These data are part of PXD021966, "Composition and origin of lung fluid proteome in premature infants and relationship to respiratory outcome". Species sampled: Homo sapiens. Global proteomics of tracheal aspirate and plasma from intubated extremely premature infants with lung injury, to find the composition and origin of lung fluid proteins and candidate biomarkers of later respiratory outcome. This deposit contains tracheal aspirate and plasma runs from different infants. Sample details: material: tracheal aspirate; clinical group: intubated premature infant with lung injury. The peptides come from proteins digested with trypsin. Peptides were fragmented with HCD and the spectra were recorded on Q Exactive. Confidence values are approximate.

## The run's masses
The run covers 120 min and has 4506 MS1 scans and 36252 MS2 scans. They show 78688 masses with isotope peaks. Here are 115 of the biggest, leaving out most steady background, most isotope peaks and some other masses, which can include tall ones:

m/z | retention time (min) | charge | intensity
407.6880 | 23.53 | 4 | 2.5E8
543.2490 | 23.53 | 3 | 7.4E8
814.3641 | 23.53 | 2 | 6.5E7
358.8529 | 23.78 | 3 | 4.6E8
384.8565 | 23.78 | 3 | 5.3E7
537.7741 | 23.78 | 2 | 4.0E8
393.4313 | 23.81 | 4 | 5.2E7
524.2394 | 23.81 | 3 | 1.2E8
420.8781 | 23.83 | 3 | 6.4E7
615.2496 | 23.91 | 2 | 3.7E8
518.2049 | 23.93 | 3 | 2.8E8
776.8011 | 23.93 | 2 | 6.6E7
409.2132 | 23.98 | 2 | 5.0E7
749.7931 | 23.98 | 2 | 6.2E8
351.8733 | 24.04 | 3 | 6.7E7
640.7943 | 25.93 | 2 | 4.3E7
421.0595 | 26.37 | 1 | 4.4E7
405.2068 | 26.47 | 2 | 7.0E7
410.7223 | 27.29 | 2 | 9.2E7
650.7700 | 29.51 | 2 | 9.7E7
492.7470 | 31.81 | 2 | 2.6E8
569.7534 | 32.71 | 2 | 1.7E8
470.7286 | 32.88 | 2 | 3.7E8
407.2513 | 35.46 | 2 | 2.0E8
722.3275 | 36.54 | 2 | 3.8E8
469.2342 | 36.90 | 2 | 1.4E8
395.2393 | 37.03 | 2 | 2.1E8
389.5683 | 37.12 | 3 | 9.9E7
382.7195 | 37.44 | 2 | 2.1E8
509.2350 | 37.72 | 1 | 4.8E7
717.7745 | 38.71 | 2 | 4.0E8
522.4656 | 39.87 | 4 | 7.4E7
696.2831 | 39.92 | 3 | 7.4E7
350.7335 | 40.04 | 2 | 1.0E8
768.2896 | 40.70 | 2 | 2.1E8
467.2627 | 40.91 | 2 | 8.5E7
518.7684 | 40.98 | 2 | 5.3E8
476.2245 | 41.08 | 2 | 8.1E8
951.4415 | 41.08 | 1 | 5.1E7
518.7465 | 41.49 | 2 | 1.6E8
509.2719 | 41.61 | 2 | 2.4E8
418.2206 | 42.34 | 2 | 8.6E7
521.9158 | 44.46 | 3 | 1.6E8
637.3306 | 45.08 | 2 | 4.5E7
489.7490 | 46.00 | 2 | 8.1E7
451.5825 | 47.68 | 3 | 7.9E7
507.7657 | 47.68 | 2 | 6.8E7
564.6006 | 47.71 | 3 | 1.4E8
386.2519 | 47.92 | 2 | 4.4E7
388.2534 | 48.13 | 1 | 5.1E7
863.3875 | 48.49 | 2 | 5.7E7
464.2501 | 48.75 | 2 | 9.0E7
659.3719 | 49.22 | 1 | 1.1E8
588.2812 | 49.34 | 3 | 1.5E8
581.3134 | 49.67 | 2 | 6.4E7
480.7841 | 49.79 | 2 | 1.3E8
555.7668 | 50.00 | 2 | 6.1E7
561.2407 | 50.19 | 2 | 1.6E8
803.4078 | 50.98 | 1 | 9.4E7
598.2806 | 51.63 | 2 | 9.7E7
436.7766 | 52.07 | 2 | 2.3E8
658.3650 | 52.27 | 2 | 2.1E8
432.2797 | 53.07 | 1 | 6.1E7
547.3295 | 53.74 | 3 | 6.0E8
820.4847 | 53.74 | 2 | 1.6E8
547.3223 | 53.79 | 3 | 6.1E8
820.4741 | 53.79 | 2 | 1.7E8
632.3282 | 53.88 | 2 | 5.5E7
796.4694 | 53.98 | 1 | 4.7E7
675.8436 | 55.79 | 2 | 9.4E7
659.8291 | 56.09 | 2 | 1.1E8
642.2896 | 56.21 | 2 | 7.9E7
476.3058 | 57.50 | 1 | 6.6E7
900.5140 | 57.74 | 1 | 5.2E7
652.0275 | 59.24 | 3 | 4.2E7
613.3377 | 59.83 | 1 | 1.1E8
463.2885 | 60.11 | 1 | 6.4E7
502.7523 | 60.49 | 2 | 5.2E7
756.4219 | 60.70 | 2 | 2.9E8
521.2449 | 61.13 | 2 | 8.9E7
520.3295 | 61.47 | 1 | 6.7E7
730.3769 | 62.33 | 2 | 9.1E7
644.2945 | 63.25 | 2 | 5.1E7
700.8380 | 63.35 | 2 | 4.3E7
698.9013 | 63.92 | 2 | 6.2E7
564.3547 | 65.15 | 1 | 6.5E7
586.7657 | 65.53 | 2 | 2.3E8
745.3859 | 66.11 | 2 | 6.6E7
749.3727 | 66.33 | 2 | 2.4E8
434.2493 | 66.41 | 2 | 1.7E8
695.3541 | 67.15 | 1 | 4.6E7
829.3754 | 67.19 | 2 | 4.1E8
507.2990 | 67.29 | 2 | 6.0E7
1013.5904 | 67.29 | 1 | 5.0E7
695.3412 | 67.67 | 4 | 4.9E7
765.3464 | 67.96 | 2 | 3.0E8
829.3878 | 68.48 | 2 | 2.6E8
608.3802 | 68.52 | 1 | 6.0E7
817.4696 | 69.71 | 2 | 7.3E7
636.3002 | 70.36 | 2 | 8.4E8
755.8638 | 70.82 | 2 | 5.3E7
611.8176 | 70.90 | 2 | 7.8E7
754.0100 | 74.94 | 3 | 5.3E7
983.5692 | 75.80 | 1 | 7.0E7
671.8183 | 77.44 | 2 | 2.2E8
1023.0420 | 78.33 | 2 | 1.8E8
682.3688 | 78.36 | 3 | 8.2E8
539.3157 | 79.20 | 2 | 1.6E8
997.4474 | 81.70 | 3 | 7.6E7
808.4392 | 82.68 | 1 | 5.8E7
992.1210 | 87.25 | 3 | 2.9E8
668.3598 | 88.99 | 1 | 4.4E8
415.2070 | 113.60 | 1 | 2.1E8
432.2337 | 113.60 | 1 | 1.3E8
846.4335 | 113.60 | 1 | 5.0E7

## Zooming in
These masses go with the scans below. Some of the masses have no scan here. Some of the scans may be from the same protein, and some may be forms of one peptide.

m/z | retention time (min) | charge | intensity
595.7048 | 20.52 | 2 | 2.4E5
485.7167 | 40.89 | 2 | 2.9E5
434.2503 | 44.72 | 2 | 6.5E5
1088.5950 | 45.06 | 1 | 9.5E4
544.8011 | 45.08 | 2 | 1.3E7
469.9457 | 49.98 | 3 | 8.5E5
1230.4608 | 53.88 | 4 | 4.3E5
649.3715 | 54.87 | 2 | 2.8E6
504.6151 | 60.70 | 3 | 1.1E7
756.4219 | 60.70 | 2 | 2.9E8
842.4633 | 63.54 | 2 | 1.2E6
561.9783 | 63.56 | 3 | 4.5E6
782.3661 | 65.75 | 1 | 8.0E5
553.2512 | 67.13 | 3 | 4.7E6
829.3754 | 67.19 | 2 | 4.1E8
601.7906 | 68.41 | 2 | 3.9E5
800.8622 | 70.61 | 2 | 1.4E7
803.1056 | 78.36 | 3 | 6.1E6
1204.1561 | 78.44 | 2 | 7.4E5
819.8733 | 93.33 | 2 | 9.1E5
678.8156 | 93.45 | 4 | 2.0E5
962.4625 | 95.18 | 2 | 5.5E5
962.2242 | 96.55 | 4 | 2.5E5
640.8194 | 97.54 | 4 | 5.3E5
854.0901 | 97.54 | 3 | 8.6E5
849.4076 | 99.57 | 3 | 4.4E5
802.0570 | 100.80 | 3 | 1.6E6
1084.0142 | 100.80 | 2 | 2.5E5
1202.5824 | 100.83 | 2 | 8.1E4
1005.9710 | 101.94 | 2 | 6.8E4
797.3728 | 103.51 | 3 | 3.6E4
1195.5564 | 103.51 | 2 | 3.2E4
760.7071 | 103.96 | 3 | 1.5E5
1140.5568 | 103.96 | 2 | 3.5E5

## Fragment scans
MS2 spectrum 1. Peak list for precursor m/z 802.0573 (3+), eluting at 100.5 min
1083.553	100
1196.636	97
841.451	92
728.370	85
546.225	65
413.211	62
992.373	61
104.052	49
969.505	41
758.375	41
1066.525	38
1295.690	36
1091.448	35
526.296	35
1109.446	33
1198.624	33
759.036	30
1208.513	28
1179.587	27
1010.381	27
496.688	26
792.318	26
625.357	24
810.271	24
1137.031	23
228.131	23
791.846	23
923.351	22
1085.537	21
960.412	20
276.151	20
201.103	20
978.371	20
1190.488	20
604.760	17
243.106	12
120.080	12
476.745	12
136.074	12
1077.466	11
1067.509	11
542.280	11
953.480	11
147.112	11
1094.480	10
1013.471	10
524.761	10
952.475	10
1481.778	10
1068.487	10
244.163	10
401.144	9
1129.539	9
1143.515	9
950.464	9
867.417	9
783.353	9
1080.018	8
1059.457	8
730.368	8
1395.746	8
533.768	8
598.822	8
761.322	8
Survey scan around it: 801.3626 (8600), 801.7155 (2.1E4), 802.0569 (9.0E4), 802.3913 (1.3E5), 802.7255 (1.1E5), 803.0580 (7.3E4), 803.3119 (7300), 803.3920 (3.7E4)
Peptide call: MPCAEDYLSVVLNQLCVLHEK
Confidence: firm
Protein: Albumin (ALB, P02768)
Matched peaks: 1083.553 [y9], 1196.636 [y10], 841.451 [y7], 728.370 [y6], 413.211 [y3], 992.373 [b9-H2O], 104.052 [immonium M], 969.505 [y8], 758.375 [y20^3], 1066.525 [y9-NH3], 1295.690 [y11], 1091.448 [b10-H2O], 526.296 [y4], 1109.446 [b10], 1208.513 [b11], 1179.587 [y10-NH3], 1010.381 [b9], 625.357 [y5], 810.271 [b7], 228.131 [internal LN], 923.351 [b8], 276.151 [y2], 201.103 [a2], 1190.488 [b11-H2O], 243.106 [internal NQ], 476.745 [y8-NH3^2], 136.074 [immonium Y], 542.280 [y9^2], 953.480 [y8-NH3 isotope], 147.112 [y1], 952.475 [y8-NH3], 1481.778 [y13], 401.144 [internal PCAE], 1129.539 [b20^2], 1080.018 [y19-NH3^2], 533.768 [y9-NH3^2], 598.822 [y10^2]

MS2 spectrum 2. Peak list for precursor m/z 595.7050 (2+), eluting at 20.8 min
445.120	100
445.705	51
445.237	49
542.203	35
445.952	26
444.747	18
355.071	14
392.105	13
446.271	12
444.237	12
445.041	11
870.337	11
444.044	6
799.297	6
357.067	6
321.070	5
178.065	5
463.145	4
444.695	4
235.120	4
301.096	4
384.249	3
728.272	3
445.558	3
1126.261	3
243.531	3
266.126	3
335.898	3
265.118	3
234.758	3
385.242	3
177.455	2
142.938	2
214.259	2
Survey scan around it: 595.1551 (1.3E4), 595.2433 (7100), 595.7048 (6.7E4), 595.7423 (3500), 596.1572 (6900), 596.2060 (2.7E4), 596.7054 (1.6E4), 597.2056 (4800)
Peptide call: C[+57.0215]C[+57.0215]AAADPHEC[+57.0215]
Confidence: fair
Protein: Albumin (ALB, P02768), if the peptide is right
Matched peaks: 542.203 [y4], 392.105 [b3], 870.337 [y8], 799.297 [y7], 321.070 [b2], 463.145 [b4], 728.272 [y6]

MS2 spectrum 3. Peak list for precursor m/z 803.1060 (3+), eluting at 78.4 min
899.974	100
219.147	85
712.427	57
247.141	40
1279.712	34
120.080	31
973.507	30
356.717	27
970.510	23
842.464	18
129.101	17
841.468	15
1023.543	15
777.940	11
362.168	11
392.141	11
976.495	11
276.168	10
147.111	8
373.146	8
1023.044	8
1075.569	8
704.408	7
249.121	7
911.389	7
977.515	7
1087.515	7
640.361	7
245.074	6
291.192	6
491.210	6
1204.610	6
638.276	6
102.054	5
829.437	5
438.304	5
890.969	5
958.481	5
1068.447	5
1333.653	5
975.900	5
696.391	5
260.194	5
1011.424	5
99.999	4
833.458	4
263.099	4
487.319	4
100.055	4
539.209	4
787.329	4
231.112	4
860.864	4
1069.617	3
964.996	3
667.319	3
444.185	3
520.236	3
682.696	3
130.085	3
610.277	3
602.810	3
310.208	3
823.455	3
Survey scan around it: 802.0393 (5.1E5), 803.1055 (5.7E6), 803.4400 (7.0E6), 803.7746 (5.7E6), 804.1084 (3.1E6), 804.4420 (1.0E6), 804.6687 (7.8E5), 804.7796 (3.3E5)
Peptide call: YAKVFDEFKPLVEEPQNLIK
Confidence: firm
Protein: Albumin (ALB, P02768)
Matched peaks: 899.974 [y15^2], 219.147 [internal VF-CO], 712.427 [y6], 247.141 [internal VF], 1279.712 [y11], 120.080 [immonium F], 973.507 [y16^2], 356.717 [y6^2], 970.510 [y8], 842.464 [y14^2], 129.101 [y1-H2O], 841.468 [y7], 1023.543 [y17^2 isotope], 777.940 [y13^2], 362.168 [internal VFD], 392.141 [internal FDE], 276.168 [internal FK], 147.111 [y1], 1023.044 [y17^2], 704.408 [y12^2], 640.361 [y11^2], 245.074 [internal DE], 491.210 [internal VFDE], 102.054 [immonium E], 438.304 [internal KPLV], 890.969 [y15-H2O^2], 260.194 [y2], 833.458 [y14-H2O^2], 263.099 [internal FD], 487.319 [y4], 539.209 [internal FDEF], 964.996 [y16-NH3^2], 520.236 [internal DEFK], 130.085 [y1-NH3], 310.208 [internal PLV], 823.455 [y7-H2O]

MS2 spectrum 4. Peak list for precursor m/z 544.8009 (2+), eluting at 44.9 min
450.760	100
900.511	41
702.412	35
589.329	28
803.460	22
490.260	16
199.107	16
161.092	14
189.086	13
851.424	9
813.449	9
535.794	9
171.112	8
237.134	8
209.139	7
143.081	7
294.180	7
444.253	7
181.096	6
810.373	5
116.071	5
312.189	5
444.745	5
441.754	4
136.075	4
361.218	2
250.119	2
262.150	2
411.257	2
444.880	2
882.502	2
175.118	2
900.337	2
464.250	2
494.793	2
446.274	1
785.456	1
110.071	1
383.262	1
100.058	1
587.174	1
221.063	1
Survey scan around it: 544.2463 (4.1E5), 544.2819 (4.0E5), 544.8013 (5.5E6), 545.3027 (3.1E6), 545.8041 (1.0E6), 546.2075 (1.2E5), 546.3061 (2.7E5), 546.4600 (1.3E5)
Peptide call: STPTLVEVSR
Confidence: firm
Protein: Albumin (ALB, P02768)
Matched peaks: 450.760 [y8^2], 900.511 [y8], 702.412 [y6], 589.329 [y5], 803.460 [y7], 490.260 [y4], 199.107 [internal TP], 161.092 [a2], 189.086 [b2], 535.794 [precursor-H2O^2], 171.112 [internal TP-CO], 294.180 [internal PTL-H2O], 181.096 [internal TP-H2O], 312.189 [internal PTL], 441.754 [y8-H2O^2], 361.218 [y3], 262.150 [y2], 411.257 [internal PTLV], 882.502 [y8-H2O], 175.118 [y1], 785.456 [y7-H2O]

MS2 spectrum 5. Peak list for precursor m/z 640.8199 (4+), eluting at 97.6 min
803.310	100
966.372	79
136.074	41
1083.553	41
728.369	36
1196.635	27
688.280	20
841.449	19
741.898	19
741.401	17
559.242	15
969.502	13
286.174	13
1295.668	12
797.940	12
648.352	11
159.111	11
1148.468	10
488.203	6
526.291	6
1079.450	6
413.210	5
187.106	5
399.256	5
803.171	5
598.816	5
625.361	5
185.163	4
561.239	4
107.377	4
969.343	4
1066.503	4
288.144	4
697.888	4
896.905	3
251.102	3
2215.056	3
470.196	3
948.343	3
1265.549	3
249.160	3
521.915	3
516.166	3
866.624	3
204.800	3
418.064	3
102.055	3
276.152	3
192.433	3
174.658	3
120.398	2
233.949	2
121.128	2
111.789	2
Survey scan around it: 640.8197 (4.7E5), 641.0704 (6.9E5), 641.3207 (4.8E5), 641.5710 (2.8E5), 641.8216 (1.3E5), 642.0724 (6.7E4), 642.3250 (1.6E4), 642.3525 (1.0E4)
Relative to scan 1, this peptide measures about 156.10 Da heavier. Recurring here: scan 1's y4, y5, y6, y7, y8, y9, y10 and y10^2. Shifted by that mass: that scan's b7 to 966.372 (b8 here), b8 to 1079.450 (b9 here), b10 to 1265.549 (b11 here).
Peptide call: RMPCAEDYLSVVLNQLCVLHEK
Confidence: firm
Protein: Albumin (ALB, P02768)
Matched peaks: 803.310 [b7], 966.372 [b8], 136.074 [immonium Y], 1083.553 [y9], 728.369 [y6], 1196.635 [y10], 688.280 [b6], 841.449 [y7], 741.898 [y13^2 isotope], 741.401 [y13^2], 559.242 [b5], 969.502 [y8], 286.174 [internal SVV], 797.940 [y14^2], 648.352 [y11^2], 159.111 [internal SV-CO], 1148.468 [b10-H2O], 488.203 [b4], 526.291 [y4], 1079.450 [b9], 413.210 [y3], 187.106 [internal SV], 399.256 [internal LSVV], 598.816 [y10^2], 625.361 [y5], 1066.503 [y9-NH3], 288.144 [b2], 697.888 [y12^2], 470.196 [b4-H2O], 948.343 [b8-H2O], 1265.549 [b11], 516.166 [internal PCAED], 102.055 [immonium E], 276.152 [y2]

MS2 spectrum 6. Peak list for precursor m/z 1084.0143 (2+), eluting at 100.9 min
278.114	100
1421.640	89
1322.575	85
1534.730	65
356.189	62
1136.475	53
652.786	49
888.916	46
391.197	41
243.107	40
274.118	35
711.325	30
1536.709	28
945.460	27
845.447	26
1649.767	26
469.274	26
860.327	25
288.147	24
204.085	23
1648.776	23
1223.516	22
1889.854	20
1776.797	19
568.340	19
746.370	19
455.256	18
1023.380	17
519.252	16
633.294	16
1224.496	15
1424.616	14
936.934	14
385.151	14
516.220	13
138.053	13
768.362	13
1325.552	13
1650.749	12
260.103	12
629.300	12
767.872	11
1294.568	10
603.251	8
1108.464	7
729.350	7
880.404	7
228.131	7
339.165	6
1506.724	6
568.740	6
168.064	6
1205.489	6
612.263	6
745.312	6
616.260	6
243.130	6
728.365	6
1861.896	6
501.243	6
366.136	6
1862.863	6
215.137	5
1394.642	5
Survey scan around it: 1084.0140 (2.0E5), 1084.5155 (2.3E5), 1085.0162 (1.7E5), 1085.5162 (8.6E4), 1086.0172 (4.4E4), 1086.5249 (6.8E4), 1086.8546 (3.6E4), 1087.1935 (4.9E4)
Peptide call: RMPC[+57.0215]AEDYLSVVLNQLC[+57.0215]V
Confidence: firm
Protein: Albumin (ALB, P02768)
Matched peaks: 278.114 [y2], 1421.640 [b12], 1322.575 [b11], 1534.730 [b13], 356.189 [internal LNQ], 1136.475 [b9], 652.786 [b11-H2O^2], 888.916 [b15^2], 391.197 [y3], 243.107 [internal NQ], 274.118 [internal LC[+57.0215]], 711.325 [b12^2], 945.460 [b16^2], 845.447 [y7], 1649.767 [b14 isotope], 469.274 [internal LNQL], 860.327 [b7], 288.147 [b2], 1648.776 [b14], 1223.516 [b10], 1776.797 [b15], 746.370 [y6], 455.256 [internal VLNQ], 1023.380 [b8], 519.252 [y4], 633.294 [y5], 936.934 [b16-NH3^2], 516.220 [internal NQLC[+57.0215]], 260.103 [y2-H2O], 767.872 [b13^2], 603.251 [b10-H2O^2], 729.350 [y6-NH3], 880.404 [b15-NH3^2], 228.131 [internal LN], 1506.724 [a13], 568.740 [b9^2], 1205.489 [b10-H2O], 612.263 [b10^2], 745.312 [b6], 616.260 [b5], 1861.896 [y16-H2O], 501.243 [y4-H2O], 1862.863 [y16-NH3]

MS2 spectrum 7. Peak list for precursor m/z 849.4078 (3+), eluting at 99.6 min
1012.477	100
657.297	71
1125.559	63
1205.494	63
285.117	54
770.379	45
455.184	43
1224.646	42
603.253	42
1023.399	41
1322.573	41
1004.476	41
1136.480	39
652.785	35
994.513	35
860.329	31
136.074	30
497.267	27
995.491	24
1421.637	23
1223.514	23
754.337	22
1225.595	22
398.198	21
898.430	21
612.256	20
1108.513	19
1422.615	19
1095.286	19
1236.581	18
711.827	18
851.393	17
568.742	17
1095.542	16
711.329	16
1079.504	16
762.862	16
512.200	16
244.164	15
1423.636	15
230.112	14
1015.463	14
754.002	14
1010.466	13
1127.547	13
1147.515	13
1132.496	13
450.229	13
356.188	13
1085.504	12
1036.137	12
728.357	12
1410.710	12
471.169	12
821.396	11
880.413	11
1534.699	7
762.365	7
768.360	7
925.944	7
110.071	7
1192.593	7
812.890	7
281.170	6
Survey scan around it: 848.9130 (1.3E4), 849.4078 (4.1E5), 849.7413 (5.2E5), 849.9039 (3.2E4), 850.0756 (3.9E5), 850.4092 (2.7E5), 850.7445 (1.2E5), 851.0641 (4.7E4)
Against scan 6, the neutral mass is about 379.19 Da heavier. Shared peaks include scan 6's b8, b9, b9^2, b10, b10^2, b11, b12 and b12^2. Shifted by that mass: scan 6's y2 to 657.297 (y5 here), y3 to 770.379 (y6 here), y4 to 898.430 (y7 here), y5 to 1012.477 (y8 here), y6 to 1125.559 (y9 here).
Peptide call: RMPC[+57.0215]AEDYLSVVLNQLC[+57.0215]VLHE
Confidence: firm
Protein: Albumin (ALB, P02768)
Matched peaks: 1012.477 [y8], 657.297 [y5], 1125.559 [y9], 1205.494 [b10-H2O], 285.117 [y2], 770.379 [y6], 603.253 [b10-H2O^2], 1023.399 [b8], 1322.573 [b11], 1136.480 [b9], 652.785 [b11-H2O^2], 860.329 [b7], 136.074 [immonium Y], 497.267 [y4], 1421.637 [b12], 1223.514 [b10], 398.198 [y3], 898.430 [y7], 612.256 [b10^2], 711.827 [b12^2 isotope], 568.742 [b9^2], 711.329 [b12^2], 512.200 [b8^2], 356.188 [internal LNQ], 1410.710 [y12], 880.413 [b15-NH3^2], 110.071 [immonium H]

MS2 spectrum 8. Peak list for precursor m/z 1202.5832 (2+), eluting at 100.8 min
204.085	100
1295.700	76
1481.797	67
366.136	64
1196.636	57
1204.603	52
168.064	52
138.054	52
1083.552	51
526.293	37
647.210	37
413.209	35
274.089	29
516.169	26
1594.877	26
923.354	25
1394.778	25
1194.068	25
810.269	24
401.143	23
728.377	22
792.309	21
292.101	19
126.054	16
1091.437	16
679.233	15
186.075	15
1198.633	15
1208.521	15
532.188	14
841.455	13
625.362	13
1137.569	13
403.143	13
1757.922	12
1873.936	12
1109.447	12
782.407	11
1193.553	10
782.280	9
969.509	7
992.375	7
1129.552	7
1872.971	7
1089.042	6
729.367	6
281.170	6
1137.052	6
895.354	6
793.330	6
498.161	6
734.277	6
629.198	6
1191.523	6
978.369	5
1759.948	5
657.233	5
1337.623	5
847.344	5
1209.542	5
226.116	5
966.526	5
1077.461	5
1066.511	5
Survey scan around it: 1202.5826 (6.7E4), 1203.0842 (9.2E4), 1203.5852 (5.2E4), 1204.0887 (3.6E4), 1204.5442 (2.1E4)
Same neutral mass as scan 1, at another charge and at about the same time. Recurring here: scan 1's y5, y6, y7, y8, y9, y10, y11 and y13.
Peptide call: MPCAEDYLSVVLNQLCVLHEK
Confidence: firm
Protein: Albumin (ALB, P02768)
Matched peaks: 1295.700 [y11], 1481.797 [y13], 1196.636 [y10], 1083.552 [y9], 526.293 [y4], 647.210 [b6], 413.209 [y3], 516.169 [internal PCAED], 1594.877 [y14], 923.354 [b8], 1394.778 [y12], 1194.068 [precursor-NH3^2], 810.269 [b7], 401.143 [internal PCAE], 728.377 [y6], 1091.437 [b10-H2O], 679.233 [internal PCAEDY], 1208.521 [b11], 532.188 [b5], 841.455 [y7], 625.362 [y5], 403.143 [b4], 1757.922 [y15], 1109.447 [b10], 782.280 [a7], 969.509 [y8], 992.375 [b9-H2O], 1872.971 [y16], 1137.052 [y20^2], 895.354 [a8], 629.198 [b6-H2O], 1066.511 [y9-NH3]

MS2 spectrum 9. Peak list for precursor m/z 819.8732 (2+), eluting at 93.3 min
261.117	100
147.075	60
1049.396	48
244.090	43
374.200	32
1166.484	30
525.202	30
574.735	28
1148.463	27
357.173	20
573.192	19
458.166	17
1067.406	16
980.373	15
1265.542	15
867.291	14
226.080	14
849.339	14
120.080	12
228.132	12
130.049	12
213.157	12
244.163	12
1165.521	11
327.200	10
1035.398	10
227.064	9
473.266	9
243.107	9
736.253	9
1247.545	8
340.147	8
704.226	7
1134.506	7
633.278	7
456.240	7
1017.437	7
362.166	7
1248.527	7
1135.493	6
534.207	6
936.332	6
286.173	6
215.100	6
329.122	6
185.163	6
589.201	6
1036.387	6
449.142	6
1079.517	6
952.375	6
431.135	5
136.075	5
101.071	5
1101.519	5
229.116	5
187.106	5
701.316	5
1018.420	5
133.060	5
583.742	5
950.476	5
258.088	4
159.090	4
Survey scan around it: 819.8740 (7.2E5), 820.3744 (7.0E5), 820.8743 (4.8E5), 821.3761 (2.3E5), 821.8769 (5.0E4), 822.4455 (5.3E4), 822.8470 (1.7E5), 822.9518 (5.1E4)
Peptide call: MPC[+57.0215]AEDYLSVVLNQ
Confidence: firm
Protein: Albumin (ALB, P02768)
Matched peaks: 261.117 [y2], 147.075 [y1], 1049.396 [b9-H2O], 244.090 [y2-NH3], 374.200 [y3], 1148.463 [b10-H2O], 357.173 [y3-NH3], 573.192 [internal PC[+57.0215]AED], 458.166 [internal PC[+57.0215]AE], 1067.406 [b9], 980.373 [b8], 1265.542 [b11], 867.291 [b7], 228.132 [internal LN], 130.049 [y1-NH3], 213.157 [internal VL], 327.200 [internal VLN], 473.266 [y4], 243.107 [y2-H2O], 736.253 [internal PC[+57.0215]AEDY], 704.226 [b6], 456.240 [y4-NH3], 286.173 [internal SVV], 329.122 [internal PC[+57.0215]A], 185.163 [internal VL-CO], 589.201 [b5], 952.375 [a8], 136.075 [immonium Y], 101.071 [immonium Q], 187.106 [internal SV], 258.088 [internal PC[+57.0215]]

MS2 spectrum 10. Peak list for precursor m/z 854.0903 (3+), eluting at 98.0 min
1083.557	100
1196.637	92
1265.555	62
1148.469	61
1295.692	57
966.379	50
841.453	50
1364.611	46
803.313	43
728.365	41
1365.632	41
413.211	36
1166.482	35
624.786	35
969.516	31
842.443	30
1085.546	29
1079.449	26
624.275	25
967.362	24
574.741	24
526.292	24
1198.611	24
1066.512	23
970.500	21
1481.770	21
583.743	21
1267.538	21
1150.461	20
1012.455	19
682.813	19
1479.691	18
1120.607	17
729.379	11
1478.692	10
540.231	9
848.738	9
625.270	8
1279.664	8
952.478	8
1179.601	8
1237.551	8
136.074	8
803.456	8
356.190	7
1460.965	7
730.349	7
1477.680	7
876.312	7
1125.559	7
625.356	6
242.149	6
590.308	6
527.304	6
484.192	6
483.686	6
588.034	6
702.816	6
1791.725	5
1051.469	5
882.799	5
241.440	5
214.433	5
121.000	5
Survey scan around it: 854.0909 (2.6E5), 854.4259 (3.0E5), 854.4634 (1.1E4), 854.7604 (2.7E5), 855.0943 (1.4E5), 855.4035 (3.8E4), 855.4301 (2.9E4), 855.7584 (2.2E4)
The same neutral mass as scan 5, in a different charge state and at about the same time. The peaks in common include scan 5's y3, y4, y5, y6, y7, y8, y9 and y10.
Peptide call: RMPCAEDYLSVVLNQLCVLHEK
Confidence: firm
Protein: Albumin (ALB, P02768)
Matched peaks: 1083.557 [y9], 1196.637 [y10], 1265.555 [b11], 1148.469 [b10-H2O], 1295.692 [y11], 966.379 [b8], 841.453 [y7], 1364.611 [b12], 803.313 [b7], 728.365 [y6], 413.211 [y3], 1166.482 [b10], 969.516 [y8], 1079.449 [b9], 624.275 [b11-H2O^2], 574.741 [b10-H2O^2], 526.292 [y4], 1066.512 [y9-NH3], 1481.770 [y13], 583.743 [b10^2], 682.813 [b12^2], 1479.691 [b13 2nd isotope], 1478.692 [b13 isotope], 540.231 [b9^2], 952.478 [y8-NH3], 1179.601 [y10-NH3], 1237.551 [a11], 136.074 [immonium Y], 356.190 [internal LNQ], 730.349 [b13-H2O^2], 1477.680 [b13], 625.356 [y5], 242.149 [internal QL], 590.308 [y10-NH3^2], 484.192 [b8^2 isotope], 483.686 [b8^2]

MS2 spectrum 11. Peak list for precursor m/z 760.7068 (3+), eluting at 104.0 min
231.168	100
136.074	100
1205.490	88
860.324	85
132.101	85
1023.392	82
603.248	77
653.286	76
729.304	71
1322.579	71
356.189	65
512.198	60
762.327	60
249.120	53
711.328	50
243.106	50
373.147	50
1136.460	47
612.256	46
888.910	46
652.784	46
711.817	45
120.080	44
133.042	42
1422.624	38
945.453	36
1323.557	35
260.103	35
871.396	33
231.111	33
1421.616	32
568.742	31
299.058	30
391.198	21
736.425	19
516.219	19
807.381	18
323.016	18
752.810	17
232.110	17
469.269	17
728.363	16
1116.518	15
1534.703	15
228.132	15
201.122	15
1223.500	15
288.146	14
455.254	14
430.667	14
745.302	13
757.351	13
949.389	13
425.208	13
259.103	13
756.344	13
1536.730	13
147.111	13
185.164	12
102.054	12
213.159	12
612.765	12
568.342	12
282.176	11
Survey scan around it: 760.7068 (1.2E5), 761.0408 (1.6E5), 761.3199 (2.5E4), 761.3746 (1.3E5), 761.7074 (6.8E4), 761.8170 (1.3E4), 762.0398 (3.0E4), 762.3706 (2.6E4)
Against scan 6, this peptide measures about 113.08 Da heavier. The peaks in common include that scan's b10, b10^2, b11, b12, b12^2, b13, b15^2 and b16^2. Shifted by that mass: scan 6's y2 to 391.198 (y3 here).
Peptide call: RMPC[+57.0215]AEDYLSVVLNQLC[+57.0215]VL
Confidence: firm
Protein: Albumin (ALB, P02768)
Matched peaks: 231.168 [y2], 136.074 [immonium Y], 1205.490 [b10-H2O], 860.324 [b7], 132.101 [y1], 1023.392 [b8], 603.248 [b10-H2O^2], 653.286 [b11-NH3^2], 1322.579 [b11], 356.189 [internal LNQ], 512.198 [b8^2], 711.328 [b12^2], 243.106 [internal NQ], 1136.460 [b9], 612.256 [b10^2], 888.910 [b15^2], 652.784 [b11-H2O^2], 133.042 [immonium C(cam)], 1422.624 [b12 isotope], 945.453 [b16^2], 260.103 [internal C[+57.0215]V], 1421.616 [b12], 568.742 [b9^2], 391.198 [y3], 516.219 [internal NQLC[+57.0215]], 232.110 [internal C[+57.0215]V-CO], 469.269 [internal LNQL], 1534.703 [b13], 228.132 [internal LN], 201.122 [internal LS], 1223.500 [b10], 288.146 [b2], 455.254 [internal VLNQ], 430.667 [b7^2], 745.302 [b6], 102.054 [immonium E], 213.159 [y2-H2O]

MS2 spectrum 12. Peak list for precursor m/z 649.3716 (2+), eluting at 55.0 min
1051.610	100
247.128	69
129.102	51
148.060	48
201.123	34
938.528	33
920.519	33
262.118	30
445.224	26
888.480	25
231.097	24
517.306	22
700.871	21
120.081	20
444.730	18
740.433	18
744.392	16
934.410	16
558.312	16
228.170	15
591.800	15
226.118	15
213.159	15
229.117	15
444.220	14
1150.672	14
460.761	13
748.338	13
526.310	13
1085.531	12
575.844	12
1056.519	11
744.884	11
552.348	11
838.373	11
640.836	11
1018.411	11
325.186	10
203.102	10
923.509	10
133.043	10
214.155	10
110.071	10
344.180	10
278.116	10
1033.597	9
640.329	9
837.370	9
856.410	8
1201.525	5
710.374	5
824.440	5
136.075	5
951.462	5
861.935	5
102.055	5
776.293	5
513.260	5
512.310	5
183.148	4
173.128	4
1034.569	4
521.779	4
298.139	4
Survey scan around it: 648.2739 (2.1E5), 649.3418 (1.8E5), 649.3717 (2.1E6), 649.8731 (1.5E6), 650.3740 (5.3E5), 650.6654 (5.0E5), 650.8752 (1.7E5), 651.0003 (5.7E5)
Peptide call: KVPQVSTPTLVE
Confidence: firm
Protein: Albumin (ALB, P02768)
Matched peaks: 1051.610 [b10], 247.128 [y2], 148.060 [y1], 938.528 [b9], 920.519 [b9-H2O], 517.306 [b10-H2O^2], 740.433 [b7], 558.312 [y5], 228.170 [b2], 226.118 [internal PQ], 213.159 [internal LV], 229.117 [y2-H2O], 1150.672 [b11], 460.761 [b9-H2O^2], 526.310 [b10^2], 575.844 [b11^2], 552.348 [b5], 325.186 [internal VPQ], 1033.597 [b10-H2O], 102.055 [immonium E]

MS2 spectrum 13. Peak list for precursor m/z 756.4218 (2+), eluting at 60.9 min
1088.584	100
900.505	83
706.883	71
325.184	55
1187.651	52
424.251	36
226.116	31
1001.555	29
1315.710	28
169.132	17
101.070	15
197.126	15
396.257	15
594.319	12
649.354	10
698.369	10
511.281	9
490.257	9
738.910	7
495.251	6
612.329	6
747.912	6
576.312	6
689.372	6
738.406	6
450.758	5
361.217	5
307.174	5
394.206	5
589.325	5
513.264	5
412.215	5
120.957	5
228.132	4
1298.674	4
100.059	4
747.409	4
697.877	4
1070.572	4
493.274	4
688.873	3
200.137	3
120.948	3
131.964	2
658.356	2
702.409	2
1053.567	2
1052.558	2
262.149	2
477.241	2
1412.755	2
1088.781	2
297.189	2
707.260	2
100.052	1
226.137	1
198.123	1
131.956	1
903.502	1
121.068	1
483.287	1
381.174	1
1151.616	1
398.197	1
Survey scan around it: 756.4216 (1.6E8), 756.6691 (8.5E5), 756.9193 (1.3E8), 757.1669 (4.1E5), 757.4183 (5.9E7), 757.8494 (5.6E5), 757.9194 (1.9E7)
Relative to scan 4, this peptide measures about 423.24 Da heavier. Shared peaks include scan 4's y2, y3, y4, y5, y6, y8 and y8^2. Shifted by that mass: scan 4's b2 to 612.329 (b6 here).
Peptide call: VPQVSTPTLVEVSR
Confidence: firm
Protein: Albumin (ALB, P02768)
Matched peaks: 1088.584 [y10], 900.505 [y8], 706.883 [y13^2], 325.184 [b3], 1187.651 [y11], 424.251 [b4], 226.116 [internal PQ], 1001.555 [y9], 1315.710 [y12], 169.132 [a2], 101.070 [immonium Q], 197.126 [b2], 396.257 [a4], 594.319 [b6-H2O], 649.354 [y12-H2O^2], 698.369 [y13-NH3^2], 511.281 [b5], 490.257 [y4], 612.329 [b6], 747.912 [precursor-H2O^2 isotope], 450.758 [y8^2], 361.217 [y3], 307.174 [b3-H2O], 589.325 [y5], 513.264 [internal PQVST], 412.215 [internal PQVS], 228.132 [internal QV], 1298.674 [y12-NH3], 747.409 [precursor-H2O^2], 697.877 [y13-H2O^2], 1070.572 [y10-H2O], 493.274 [b5-H2O], 200.137 [internal QV-CO], 658.356 [y12^2], 702.409 [y6], 262.149 [y2], 1412.755 [y13], 297.189 [a3], 198.123 [internal PQ-CO], 483.287 [a5], 1151.616 [b11]

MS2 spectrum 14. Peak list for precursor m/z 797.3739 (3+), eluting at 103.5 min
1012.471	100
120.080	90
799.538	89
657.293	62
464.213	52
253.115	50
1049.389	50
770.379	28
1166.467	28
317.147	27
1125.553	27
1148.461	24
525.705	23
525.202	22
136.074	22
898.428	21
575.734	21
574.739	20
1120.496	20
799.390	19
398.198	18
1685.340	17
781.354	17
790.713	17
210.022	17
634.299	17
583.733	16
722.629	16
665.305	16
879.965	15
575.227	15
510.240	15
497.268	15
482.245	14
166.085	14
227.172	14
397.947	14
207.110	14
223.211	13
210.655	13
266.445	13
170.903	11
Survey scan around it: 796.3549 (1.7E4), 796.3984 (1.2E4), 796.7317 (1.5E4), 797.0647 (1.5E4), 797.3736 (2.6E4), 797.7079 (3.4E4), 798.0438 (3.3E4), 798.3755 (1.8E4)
Relative to scan 7, this peptide measures about 156.10 Da lighter. Recurring here: scan 7's y3, y4, y5, y6, y7, y8 and y9. Moved by the same mass: that scan's b11 to 1166.467 (b10 here).
Peptide call: MPC[+57.0215]AEDYLSVVLNQLC[+57.0215]VLHE
Confidence: good
Protein: Albumin (ALB, P02768)
Matched peaks: 1012.471 [y8], 657.293 [y5], 1049.389 [b9-H2O], 770.379 [y6], 1166.467 [b10], 1125.553 [y9], 1148.461 [b10-H2O], 136.074 [immonium Y], 898.428 [y7], 398.198 [y3], 510.240 [internal C[+57.0215]VLH], 497.268 [y4]

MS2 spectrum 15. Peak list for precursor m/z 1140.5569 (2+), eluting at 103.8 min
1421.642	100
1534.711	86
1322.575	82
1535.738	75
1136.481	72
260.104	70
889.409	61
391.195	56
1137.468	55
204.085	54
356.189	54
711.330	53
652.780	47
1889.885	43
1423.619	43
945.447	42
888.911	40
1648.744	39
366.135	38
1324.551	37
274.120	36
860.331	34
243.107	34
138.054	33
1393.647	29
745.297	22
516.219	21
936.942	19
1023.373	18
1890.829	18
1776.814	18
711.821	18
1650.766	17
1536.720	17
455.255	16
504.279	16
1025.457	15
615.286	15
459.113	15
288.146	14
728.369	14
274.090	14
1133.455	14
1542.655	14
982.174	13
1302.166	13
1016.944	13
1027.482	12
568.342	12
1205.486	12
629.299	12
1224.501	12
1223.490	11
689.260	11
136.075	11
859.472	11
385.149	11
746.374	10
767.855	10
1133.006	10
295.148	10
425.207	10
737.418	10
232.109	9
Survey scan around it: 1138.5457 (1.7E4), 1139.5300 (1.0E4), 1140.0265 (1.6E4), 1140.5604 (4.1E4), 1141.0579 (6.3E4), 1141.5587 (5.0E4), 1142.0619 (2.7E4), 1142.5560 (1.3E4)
The same neutral mass as scan 11, at another charge and at about the same time. Shared peaks include that scan's b10, b11, b12, b12^2, b13, b15^2, b16^2 and y3.
Peptide call: RMPC[+57.0215]AEDYLSVVLNQLC[+57.0215]VL
Confidence: good
Protein: Albumin (ALB, P02768)
Matched peaks: 1421.642 [b12], 1534.711 [b13], 1322.575 [b11], 1136.481 [b9], 889.409 [b15^2 isotope], 391.195 [y3], 356.189 [internal LNQ], 711.330 [b12^2], 652.780 [b11-H2O^2], 1889.885 [b16], 945.447 [b16^2], 888.911 [b15^2], 1648.744 [b14], 860.331 [b7], 1393.647 [a12], 745.297 [b6], 516.219 [internal NQLC[+57.0215]], 936.942 [b16-NH3^2], 1023.373 [b8], 1776.814 [b15], 455.255 [internal VLNQ], 504.279 [y4], 1025.457 [b17^2], 288.146 [b2], 1016.944 [b17-NH3^2], 1205.486 [b10-H2O], 1224.501 [b10 isotope], 1223.490 [b10], 136.075 [immonium Y], 859.472 [y7], 746.374 [y6], 767.855 [b13^2]

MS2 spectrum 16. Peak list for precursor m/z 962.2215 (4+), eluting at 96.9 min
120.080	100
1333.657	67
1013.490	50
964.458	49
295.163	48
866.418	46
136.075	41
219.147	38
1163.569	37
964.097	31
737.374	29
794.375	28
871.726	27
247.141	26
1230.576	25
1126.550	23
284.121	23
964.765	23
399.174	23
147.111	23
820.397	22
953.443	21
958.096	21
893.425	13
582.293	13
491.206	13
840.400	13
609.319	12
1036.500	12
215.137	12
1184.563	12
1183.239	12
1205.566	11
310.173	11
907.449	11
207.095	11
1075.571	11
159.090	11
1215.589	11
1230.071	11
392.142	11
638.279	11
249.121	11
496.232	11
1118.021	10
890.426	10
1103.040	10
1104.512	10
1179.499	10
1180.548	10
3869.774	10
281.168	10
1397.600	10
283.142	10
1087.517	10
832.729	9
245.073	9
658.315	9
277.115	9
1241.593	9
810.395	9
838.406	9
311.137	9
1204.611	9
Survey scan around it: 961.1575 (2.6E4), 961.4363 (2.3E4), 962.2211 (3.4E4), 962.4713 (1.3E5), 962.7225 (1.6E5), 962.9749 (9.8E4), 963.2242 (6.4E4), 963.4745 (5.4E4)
Peptide call: VFDEFKPLVEEPQNLIK[+162.0528]QNC[+57.0215]ELFEQLGEYK
Confidence: fair
Protein: Albumin (ALB, P02768), if the peptide is right
Matched peaks: 120.080 [immonium F], 1333.657 [b11], 1013.490 [y8], 866.418 [y7], 136.075 [immonium Y], 219.147 [a2], 737.374 [y6], 247.141 [b2], 1126.550 [y9], 147.111 [y1], 491.206 [b4], 609.319 [y5], 310.173 [y2], 1075.571 [b9], 392.142 [internal FDE], 638.279 [b5], 249.121 [internal EF-CO], 496.232 [y4], 1087.517 [y16^2], 245.073 [internal DE], 658.315 [b11-H2O^2], 277.115 [internal EF], 838.406 [y19^3], 1204.611 [b10]

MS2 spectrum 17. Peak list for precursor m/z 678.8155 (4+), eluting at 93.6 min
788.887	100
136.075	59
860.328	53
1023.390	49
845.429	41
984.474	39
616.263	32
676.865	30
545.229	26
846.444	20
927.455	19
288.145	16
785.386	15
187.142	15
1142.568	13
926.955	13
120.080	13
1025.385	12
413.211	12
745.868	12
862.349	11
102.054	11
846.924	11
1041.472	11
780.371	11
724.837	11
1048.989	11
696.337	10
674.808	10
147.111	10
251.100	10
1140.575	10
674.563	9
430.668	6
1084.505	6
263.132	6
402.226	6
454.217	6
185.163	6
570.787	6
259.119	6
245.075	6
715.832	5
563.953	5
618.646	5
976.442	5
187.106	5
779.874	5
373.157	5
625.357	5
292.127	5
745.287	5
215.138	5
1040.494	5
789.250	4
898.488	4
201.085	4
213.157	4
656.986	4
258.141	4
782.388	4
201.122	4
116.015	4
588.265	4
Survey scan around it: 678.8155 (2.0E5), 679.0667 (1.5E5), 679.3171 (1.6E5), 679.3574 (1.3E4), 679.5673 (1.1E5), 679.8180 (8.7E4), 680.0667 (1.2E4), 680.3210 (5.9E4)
Peptide call: no confident match

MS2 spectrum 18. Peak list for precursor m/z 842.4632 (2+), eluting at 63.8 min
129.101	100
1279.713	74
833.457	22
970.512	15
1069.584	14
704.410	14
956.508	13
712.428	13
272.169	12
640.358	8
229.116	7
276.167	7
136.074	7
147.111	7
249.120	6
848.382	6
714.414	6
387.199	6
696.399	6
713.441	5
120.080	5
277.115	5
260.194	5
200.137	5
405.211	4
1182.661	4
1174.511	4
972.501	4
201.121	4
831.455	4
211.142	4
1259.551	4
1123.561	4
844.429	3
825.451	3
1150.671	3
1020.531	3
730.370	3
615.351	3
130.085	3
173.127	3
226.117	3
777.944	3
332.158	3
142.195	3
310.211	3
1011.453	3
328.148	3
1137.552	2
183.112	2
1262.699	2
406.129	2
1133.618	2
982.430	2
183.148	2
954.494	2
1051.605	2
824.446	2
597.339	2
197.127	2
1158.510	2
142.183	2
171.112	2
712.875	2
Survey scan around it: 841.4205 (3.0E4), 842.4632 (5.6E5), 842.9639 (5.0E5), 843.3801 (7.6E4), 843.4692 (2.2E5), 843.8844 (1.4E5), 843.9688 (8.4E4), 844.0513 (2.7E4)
Against scan 3, the neutral mass is about 723.38 Da lighter. The peaks in common include scan 3's y1, y2, y6, y8, y11, y11^2, y12^2 and y13^2.
Peptide call: EFKPLVEEPQNLIK
Confidence: firm
Protein: Albumin (ALB, P02768)
Matched peaks: 129.101 [y1-H2O], 1279.713 [y11], 833.457 [precursor-H2O^2], 970.512 [y8], 1069.584 [y9], 704.410 [y12^2], 712.428 [y6], 640.358 [y11^2], 229.116 [internal VE], 276.167 [internal FK], 147.111 [y1], 249.120 [a2], 714.414 [b6], 387.199 [b3-H2O], 696.399 [b6-H2O], 120.080 [immonium F], 277.115 [b2], 260.194 [y2], 405.211 [b3], 1182.661 [y10], 972.501 [b8], 201.121 [internal VE-CO], 211.142 [internal PL], 825.451 [b7-H2O], 615.351 [b5], 130.085 [y1-NH3], 226.117 [internal PQ], 777.944 [y13^2], 310.211 [internal PLV], 1262.699 [y11-NH3], 183.148 [internal PL-CO], 954.494 [b8-H2O], 824.446 [y7-NH3], 597.339 [b5-H2O], 712.875 [b12^2]

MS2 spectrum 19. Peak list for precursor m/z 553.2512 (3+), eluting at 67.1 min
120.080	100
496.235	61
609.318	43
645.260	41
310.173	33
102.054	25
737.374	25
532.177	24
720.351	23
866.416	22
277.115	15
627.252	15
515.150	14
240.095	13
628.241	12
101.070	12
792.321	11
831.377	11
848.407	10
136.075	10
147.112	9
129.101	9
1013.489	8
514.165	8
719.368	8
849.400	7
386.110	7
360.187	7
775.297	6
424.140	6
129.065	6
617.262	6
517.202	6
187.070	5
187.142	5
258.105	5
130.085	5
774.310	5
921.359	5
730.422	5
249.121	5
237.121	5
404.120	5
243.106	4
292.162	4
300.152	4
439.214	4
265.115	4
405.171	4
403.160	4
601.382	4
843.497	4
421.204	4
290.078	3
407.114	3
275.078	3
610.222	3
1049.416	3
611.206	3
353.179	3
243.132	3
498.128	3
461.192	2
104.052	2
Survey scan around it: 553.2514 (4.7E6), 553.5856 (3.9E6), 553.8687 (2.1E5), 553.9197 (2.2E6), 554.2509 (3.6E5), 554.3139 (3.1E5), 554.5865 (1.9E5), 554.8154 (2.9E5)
Peptide call: QNC[+57.0215]ELFEQLGEYK
Confidence: firm
Protein: Albumin (ALB, P02768)
Matched peaks: 120.080 [immonium F], 496.235 [y4], 609.318 [y5], 645.260 [b5], 310.173 [y2], 102.054 [immonium E], 737.374 [y6], 532.177 [b4], 720.351 [y6-NH3], 866.416 [y7], 277.115 [internal FE], 627.252 [b5-H2O], 515.150 [b4-NH3], 240.095 [internal EQ-H2O], 101.070 [a1], 792.321 [b6], 848.407 [y7-H2O], 136.075 [immonium Y], 147.112 [y1], 129.101 [y1-H2O], 1013.489 [y8], 514.165 [b4-H2O], 719.368 [y6-H2O], 386.110 [b3-NH3], 360.187 [y6-H2O^2], 775.297 [b6-NH3], 617.262 [a5], 517.202 [internal NC[+57.0215]EL], 187.070 [internal GE], 258.105 [internal EQ], 130.085 [y1-NH3], 774.310 [b6-H2O], 921.359 [b7], 249.121 [internal FE-CO], 404.120 [internal NC[+57.0215]E], 243.106 [b2], 292.162 [y2-H2O], 300.152 [internal LGE], 439.214 [y3], 405.171 [internal FEQ], 403.160 [internal C[+57.0215]EL], 421.204 [y3-H2O], 290.078 [internal C[+57.0215]E], 275.078 [internal NC[+57.0215]], 1049.416 [b8], 243.132 [internal EL]

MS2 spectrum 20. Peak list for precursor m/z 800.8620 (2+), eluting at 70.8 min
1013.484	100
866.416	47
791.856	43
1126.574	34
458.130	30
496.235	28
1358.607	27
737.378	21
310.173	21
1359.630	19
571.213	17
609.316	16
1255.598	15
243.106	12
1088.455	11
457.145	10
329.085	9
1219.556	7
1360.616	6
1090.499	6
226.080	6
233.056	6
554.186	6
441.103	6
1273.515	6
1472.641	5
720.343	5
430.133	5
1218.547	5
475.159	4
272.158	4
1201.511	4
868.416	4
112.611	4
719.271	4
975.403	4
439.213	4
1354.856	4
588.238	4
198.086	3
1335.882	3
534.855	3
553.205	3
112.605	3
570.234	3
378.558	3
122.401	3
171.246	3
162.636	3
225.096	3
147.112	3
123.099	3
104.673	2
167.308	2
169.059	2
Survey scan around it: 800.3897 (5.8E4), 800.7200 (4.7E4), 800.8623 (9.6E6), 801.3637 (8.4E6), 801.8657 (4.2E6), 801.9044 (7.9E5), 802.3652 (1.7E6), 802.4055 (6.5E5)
Relative to scan 19, the neutral mass is about 57.02 Da lighter. The peaks in common include that scan's y1, y2, y3, y4, y5, y6, y7 and y8. Shifted by that mass: scan 19's b4 to 475.159, b5 to 588.238.
Peptide call: QNCELFEQLGEYK
Confidence: firm
Protein: Albumin (ALB, P02768)
Matched peaks: 1013.484 [y8], 866.416 [y7], 791.856 [precursor-H2O^2], 1126.574 [y9], 458.130 [b4-NH3], 496.235 [y4], 1358.607 [y11], 737.378 [y6], 310.173 [y2], 571.213 [b5-NH3], 609.316 [y5], 1255.598 [y10], 243.106 [b2], 1088.455 [b9-NH3], 457.145 [b4-H2O], 329.085 [b3-NH3], 226.080 [b2-NH3], 233.056 [internal CE], 1472.641 [y12], 720.343 [y6-NH3], 475.159 [b4], 439.213 [y3], 588.238 [b5], 570.234 [b5-H2O], 225.096 [b2-H2O], 147.112 [y1]

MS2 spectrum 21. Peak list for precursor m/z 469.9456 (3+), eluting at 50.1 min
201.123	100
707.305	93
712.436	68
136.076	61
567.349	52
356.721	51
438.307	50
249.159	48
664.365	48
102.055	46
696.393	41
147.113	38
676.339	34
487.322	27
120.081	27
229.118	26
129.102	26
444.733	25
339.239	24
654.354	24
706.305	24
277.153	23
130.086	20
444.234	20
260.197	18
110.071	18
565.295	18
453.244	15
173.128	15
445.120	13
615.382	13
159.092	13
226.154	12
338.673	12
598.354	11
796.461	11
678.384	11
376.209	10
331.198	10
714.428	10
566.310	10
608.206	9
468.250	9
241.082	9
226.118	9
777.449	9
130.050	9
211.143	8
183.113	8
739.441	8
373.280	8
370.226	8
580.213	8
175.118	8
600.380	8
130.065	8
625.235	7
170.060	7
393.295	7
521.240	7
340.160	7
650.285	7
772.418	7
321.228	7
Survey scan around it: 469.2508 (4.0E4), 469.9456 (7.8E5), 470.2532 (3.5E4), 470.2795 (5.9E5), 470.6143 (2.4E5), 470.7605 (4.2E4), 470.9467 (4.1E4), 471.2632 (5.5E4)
Against scan 18, this peptide measures about 276.10 Da lighter. Shared peaks include scan 18's y1, y2 and y6. Shifted by that mass: scan 18's b6 to 438.307 (b4 here), b8 to 696.393 (b6 here).
Peptide call: KPLVEEPQNLIK
Confidence: firm
Protein: Albumin (ALB, P02768)
Matched peaks: 712.436 [y6], 567.349 [b5], 356.721 [y6^2], 438.307 [b4], 102.055 [immonium E], 696.393 [b6], 147.113 [y1], 487.322 [y4], 129.102 [y1-H2O], 339.239 [b3], 130.086 [y1-NH3], 260.197 [y2], 453.244 [internal PQNL], 615.382 [y5], 226.154 [b2], 598.354 [y5-NH3], 678.384 [b6-H2O], 566.310 [b10-NH3^2], 211.143 [b4-NH3^2], 373.280 [y3], 340.160 [internal PQN], 321.228 [b3-H2O]

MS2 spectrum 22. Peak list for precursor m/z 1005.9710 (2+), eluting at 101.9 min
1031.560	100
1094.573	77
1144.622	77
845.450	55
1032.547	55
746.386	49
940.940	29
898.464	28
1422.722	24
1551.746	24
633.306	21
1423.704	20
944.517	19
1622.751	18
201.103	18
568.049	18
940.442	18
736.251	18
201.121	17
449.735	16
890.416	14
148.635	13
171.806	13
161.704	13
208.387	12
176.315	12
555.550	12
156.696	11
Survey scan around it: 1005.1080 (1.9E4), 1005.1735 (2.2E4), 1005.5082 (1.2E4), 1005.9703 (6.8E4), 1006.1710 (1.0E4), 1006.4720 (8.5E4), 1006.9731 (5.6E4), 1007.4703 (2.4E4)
Compared with scan 6, this peptide measures about 156.09 Da lighter. Shared peaks include that scan's y5, y6 and y7.
Peptide call: MPC[+57.0215]AEDYLSVVLNQLC[+57.0215]V
Confidence: firm
Protein: Albumin (ALB, P02768)
Matched peaks: 1031.560 [y9], 1144.622 [y10], 845.450 [y7], 746.386 [y6], 1422.722 [y12], 1551.746 [y13], 633.306 [y5], 944.517 [y8], 201.103 [a2], 736.251 [internal PC[+57.0215]AEDY], 201.121 [internal LS]

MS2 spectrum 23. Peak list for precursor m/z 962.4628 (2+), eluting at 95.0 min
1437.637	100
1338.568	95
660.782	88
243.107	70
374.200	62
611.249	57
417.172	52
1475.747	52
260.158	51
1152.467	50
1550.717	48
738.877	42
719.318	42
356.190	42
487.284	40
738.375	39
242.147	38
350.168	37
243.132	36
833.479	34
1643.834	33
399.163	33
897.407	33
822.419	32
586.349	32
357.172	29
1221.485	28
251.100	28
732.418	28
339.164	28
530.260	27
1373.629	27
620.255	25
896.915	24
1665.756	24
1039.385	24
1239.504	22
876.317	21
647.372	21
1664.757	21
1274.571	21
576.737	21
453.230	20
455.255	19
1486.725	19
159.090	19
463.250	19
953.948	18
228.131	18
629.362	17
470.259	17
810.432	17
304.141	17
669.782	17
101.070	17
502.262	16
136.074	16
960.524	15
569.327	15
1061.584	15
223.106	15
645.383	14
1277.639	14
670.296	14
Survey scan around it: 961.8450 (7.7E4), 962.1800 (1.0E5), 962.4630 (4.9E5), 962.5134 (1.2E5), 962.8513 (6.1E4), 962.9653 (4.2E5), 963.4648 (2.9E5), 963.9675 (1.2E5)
Peptide call: RM[+15.9949]PC[+57.0215]AEDYLSVVLNQL
Confidence: firm
Protein: Albumin (ALB, P02768)
Matched peaks: 1437.637 [b12], 1338.568 [b11], 660.782 [b11-H2O^2], 243.107 [internal NQ], 374.200 [y3], 611.249 [b10-H2O^2], 260.158 [y2], 1152.467 [b9], 1550.717 [b13], 719.318 [b12^2], 356.190 [y3-H2O], 487.284 [y4], 242.147 [y2-H2O], 243.132 [y2-NH3], 586.349 [y5], 357.172 [y3-NH3], 1221.485 [b10-H2O], 1373.629 [b12-CH4SO], 620.255 [b10^2], 896.915 [b15^2], 1665.756 [b14 isotope], 1039.385 [b8], 1239.504 [b10], 876.317 [b7], 1664.757 [b14], 1274.571 [b11-CH4SO], 576.737 [b9^2], 455.255 [internal VLNQ], 1486.725 [b13-CH4SO], 463.250 [internal YLSV], 953.948 [precursor-NH3^2], 228.131 [internal LN], 470.259 [y4-NH3], 304.141 [b2], 669.782 [b11^2], 101.070 [immonium Q], 136.074 [immonium Y], 569.327 [y5-NH3]

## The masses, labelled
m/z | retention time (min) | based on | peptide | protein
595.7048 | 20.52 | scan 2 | C[+57.0215]C[+57.0215]AAADPHEC[+57.0215] (uncertain) | ALB, if the peptide is right
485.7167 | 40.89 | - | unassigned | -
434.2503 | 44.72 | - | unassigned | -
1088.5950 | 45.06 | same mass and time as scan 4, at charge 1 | STPTLVEVSR | ALB
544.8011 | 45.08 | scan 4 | STPTLVEVSR | ALB
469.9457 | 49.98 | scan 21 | KPLVEEPQNLIK | ALB
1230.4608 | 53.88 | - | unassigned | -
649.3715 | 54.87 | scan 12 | KVPQVSTPTLVE | ALB
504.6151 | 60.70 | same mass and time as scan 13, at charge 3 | VPQVSTPTLVEVSR | ALB
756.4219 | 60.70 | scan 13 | VPQVSTPTLVEVSR | ALB
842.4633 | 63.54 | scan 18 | EFKPLVEEPQNLIK | ALB
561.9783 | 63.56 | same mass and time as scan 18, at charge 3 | EFKPLVEEPQNLIK | ALB
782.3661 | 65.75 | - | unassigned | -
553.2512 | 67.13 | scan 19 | QNC[+57.0215]ELFEQLGEYK | ALB
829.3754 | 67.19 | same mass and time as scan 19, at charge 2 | QNC[+57.0215]ELFEQLGEYK | ALB
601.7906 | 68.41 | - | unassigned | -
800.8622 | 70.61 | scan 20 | QNCELFEQLGEYK | ALB
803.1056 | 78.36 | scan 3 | YAKVFDEFKPLVEEPQNLIK | ALB
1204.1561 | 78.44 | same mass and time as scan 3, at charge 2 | YAKVFDEFKPLVEEPQNLIK | ALB
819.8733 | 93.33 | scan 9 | MPC[+57.0215]AEDYLSVVLNQ | ALB
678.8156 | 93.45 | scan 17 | unassigned | -
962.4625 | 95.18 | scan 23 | RM[+15.9949]PC[+57.0215]AEDYLSVVLNQL | ALB
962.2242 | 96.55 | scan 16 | VFDEFKPLVEEPQNLIK[+162.0528]QNC[+57.0215]ELFEQLGEYK (uncertain) | ALB, if the peptide is right
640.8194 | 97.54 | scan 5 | RMPCAEDYLSVVLNQLCVLHEK | ALB
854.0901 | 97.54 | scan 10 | RMPCAEDYLSVVLNQLCVLHEK | ALB
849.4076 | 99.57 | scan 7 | RMPC[+57.0215]AEDYLSVVLNQLC[+57.0215]VLHE | ALB
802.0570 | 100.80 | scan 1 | MPCAEDYLSVVLNQLCVLHEK | ALB
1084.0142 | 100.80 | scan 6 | RMPC[+57.0215]AEDYLSVVLNQLC[+57.0215]V | ALB
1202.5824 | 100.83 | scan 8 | MPCAEDYLSVVLNQLCVLHEK | ALB
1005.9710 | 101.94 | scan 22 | MPC[+57.0215]AEDYLSVVLNQLC[+57.0215]V | ALB
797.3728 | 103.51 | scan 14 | MPC[+57.0215]AEDYLSVVLNQLC[+57.0215]VLHE | ALB
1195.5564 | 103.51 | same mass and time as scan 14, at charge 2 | MPC[+57.0215]AEDYLSVVLNQLC[+57.0215]VLHE | ALB
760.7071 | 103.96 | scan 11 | RMPC[+57.0215]AEDYLSVVLNQLC[+57.0215]VL | ALB
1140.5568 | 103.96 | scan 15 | RMPC[+57.0215]AEDYLSVVLNQLC[+57.0215]VL | ALB

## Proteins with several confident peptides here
- Scans 1, 3, 4, 5, 6, 7, 8, 9, 10, 11, 12, 13, 14, 15, 18, 19, 20, 21, 22 and 23: 16 peptides of Albumin (ALB, P02768). These scans cover residues 394-426, 438-452 and 469-490 of its 609 residues. Scans 2 and 16 may belong here too.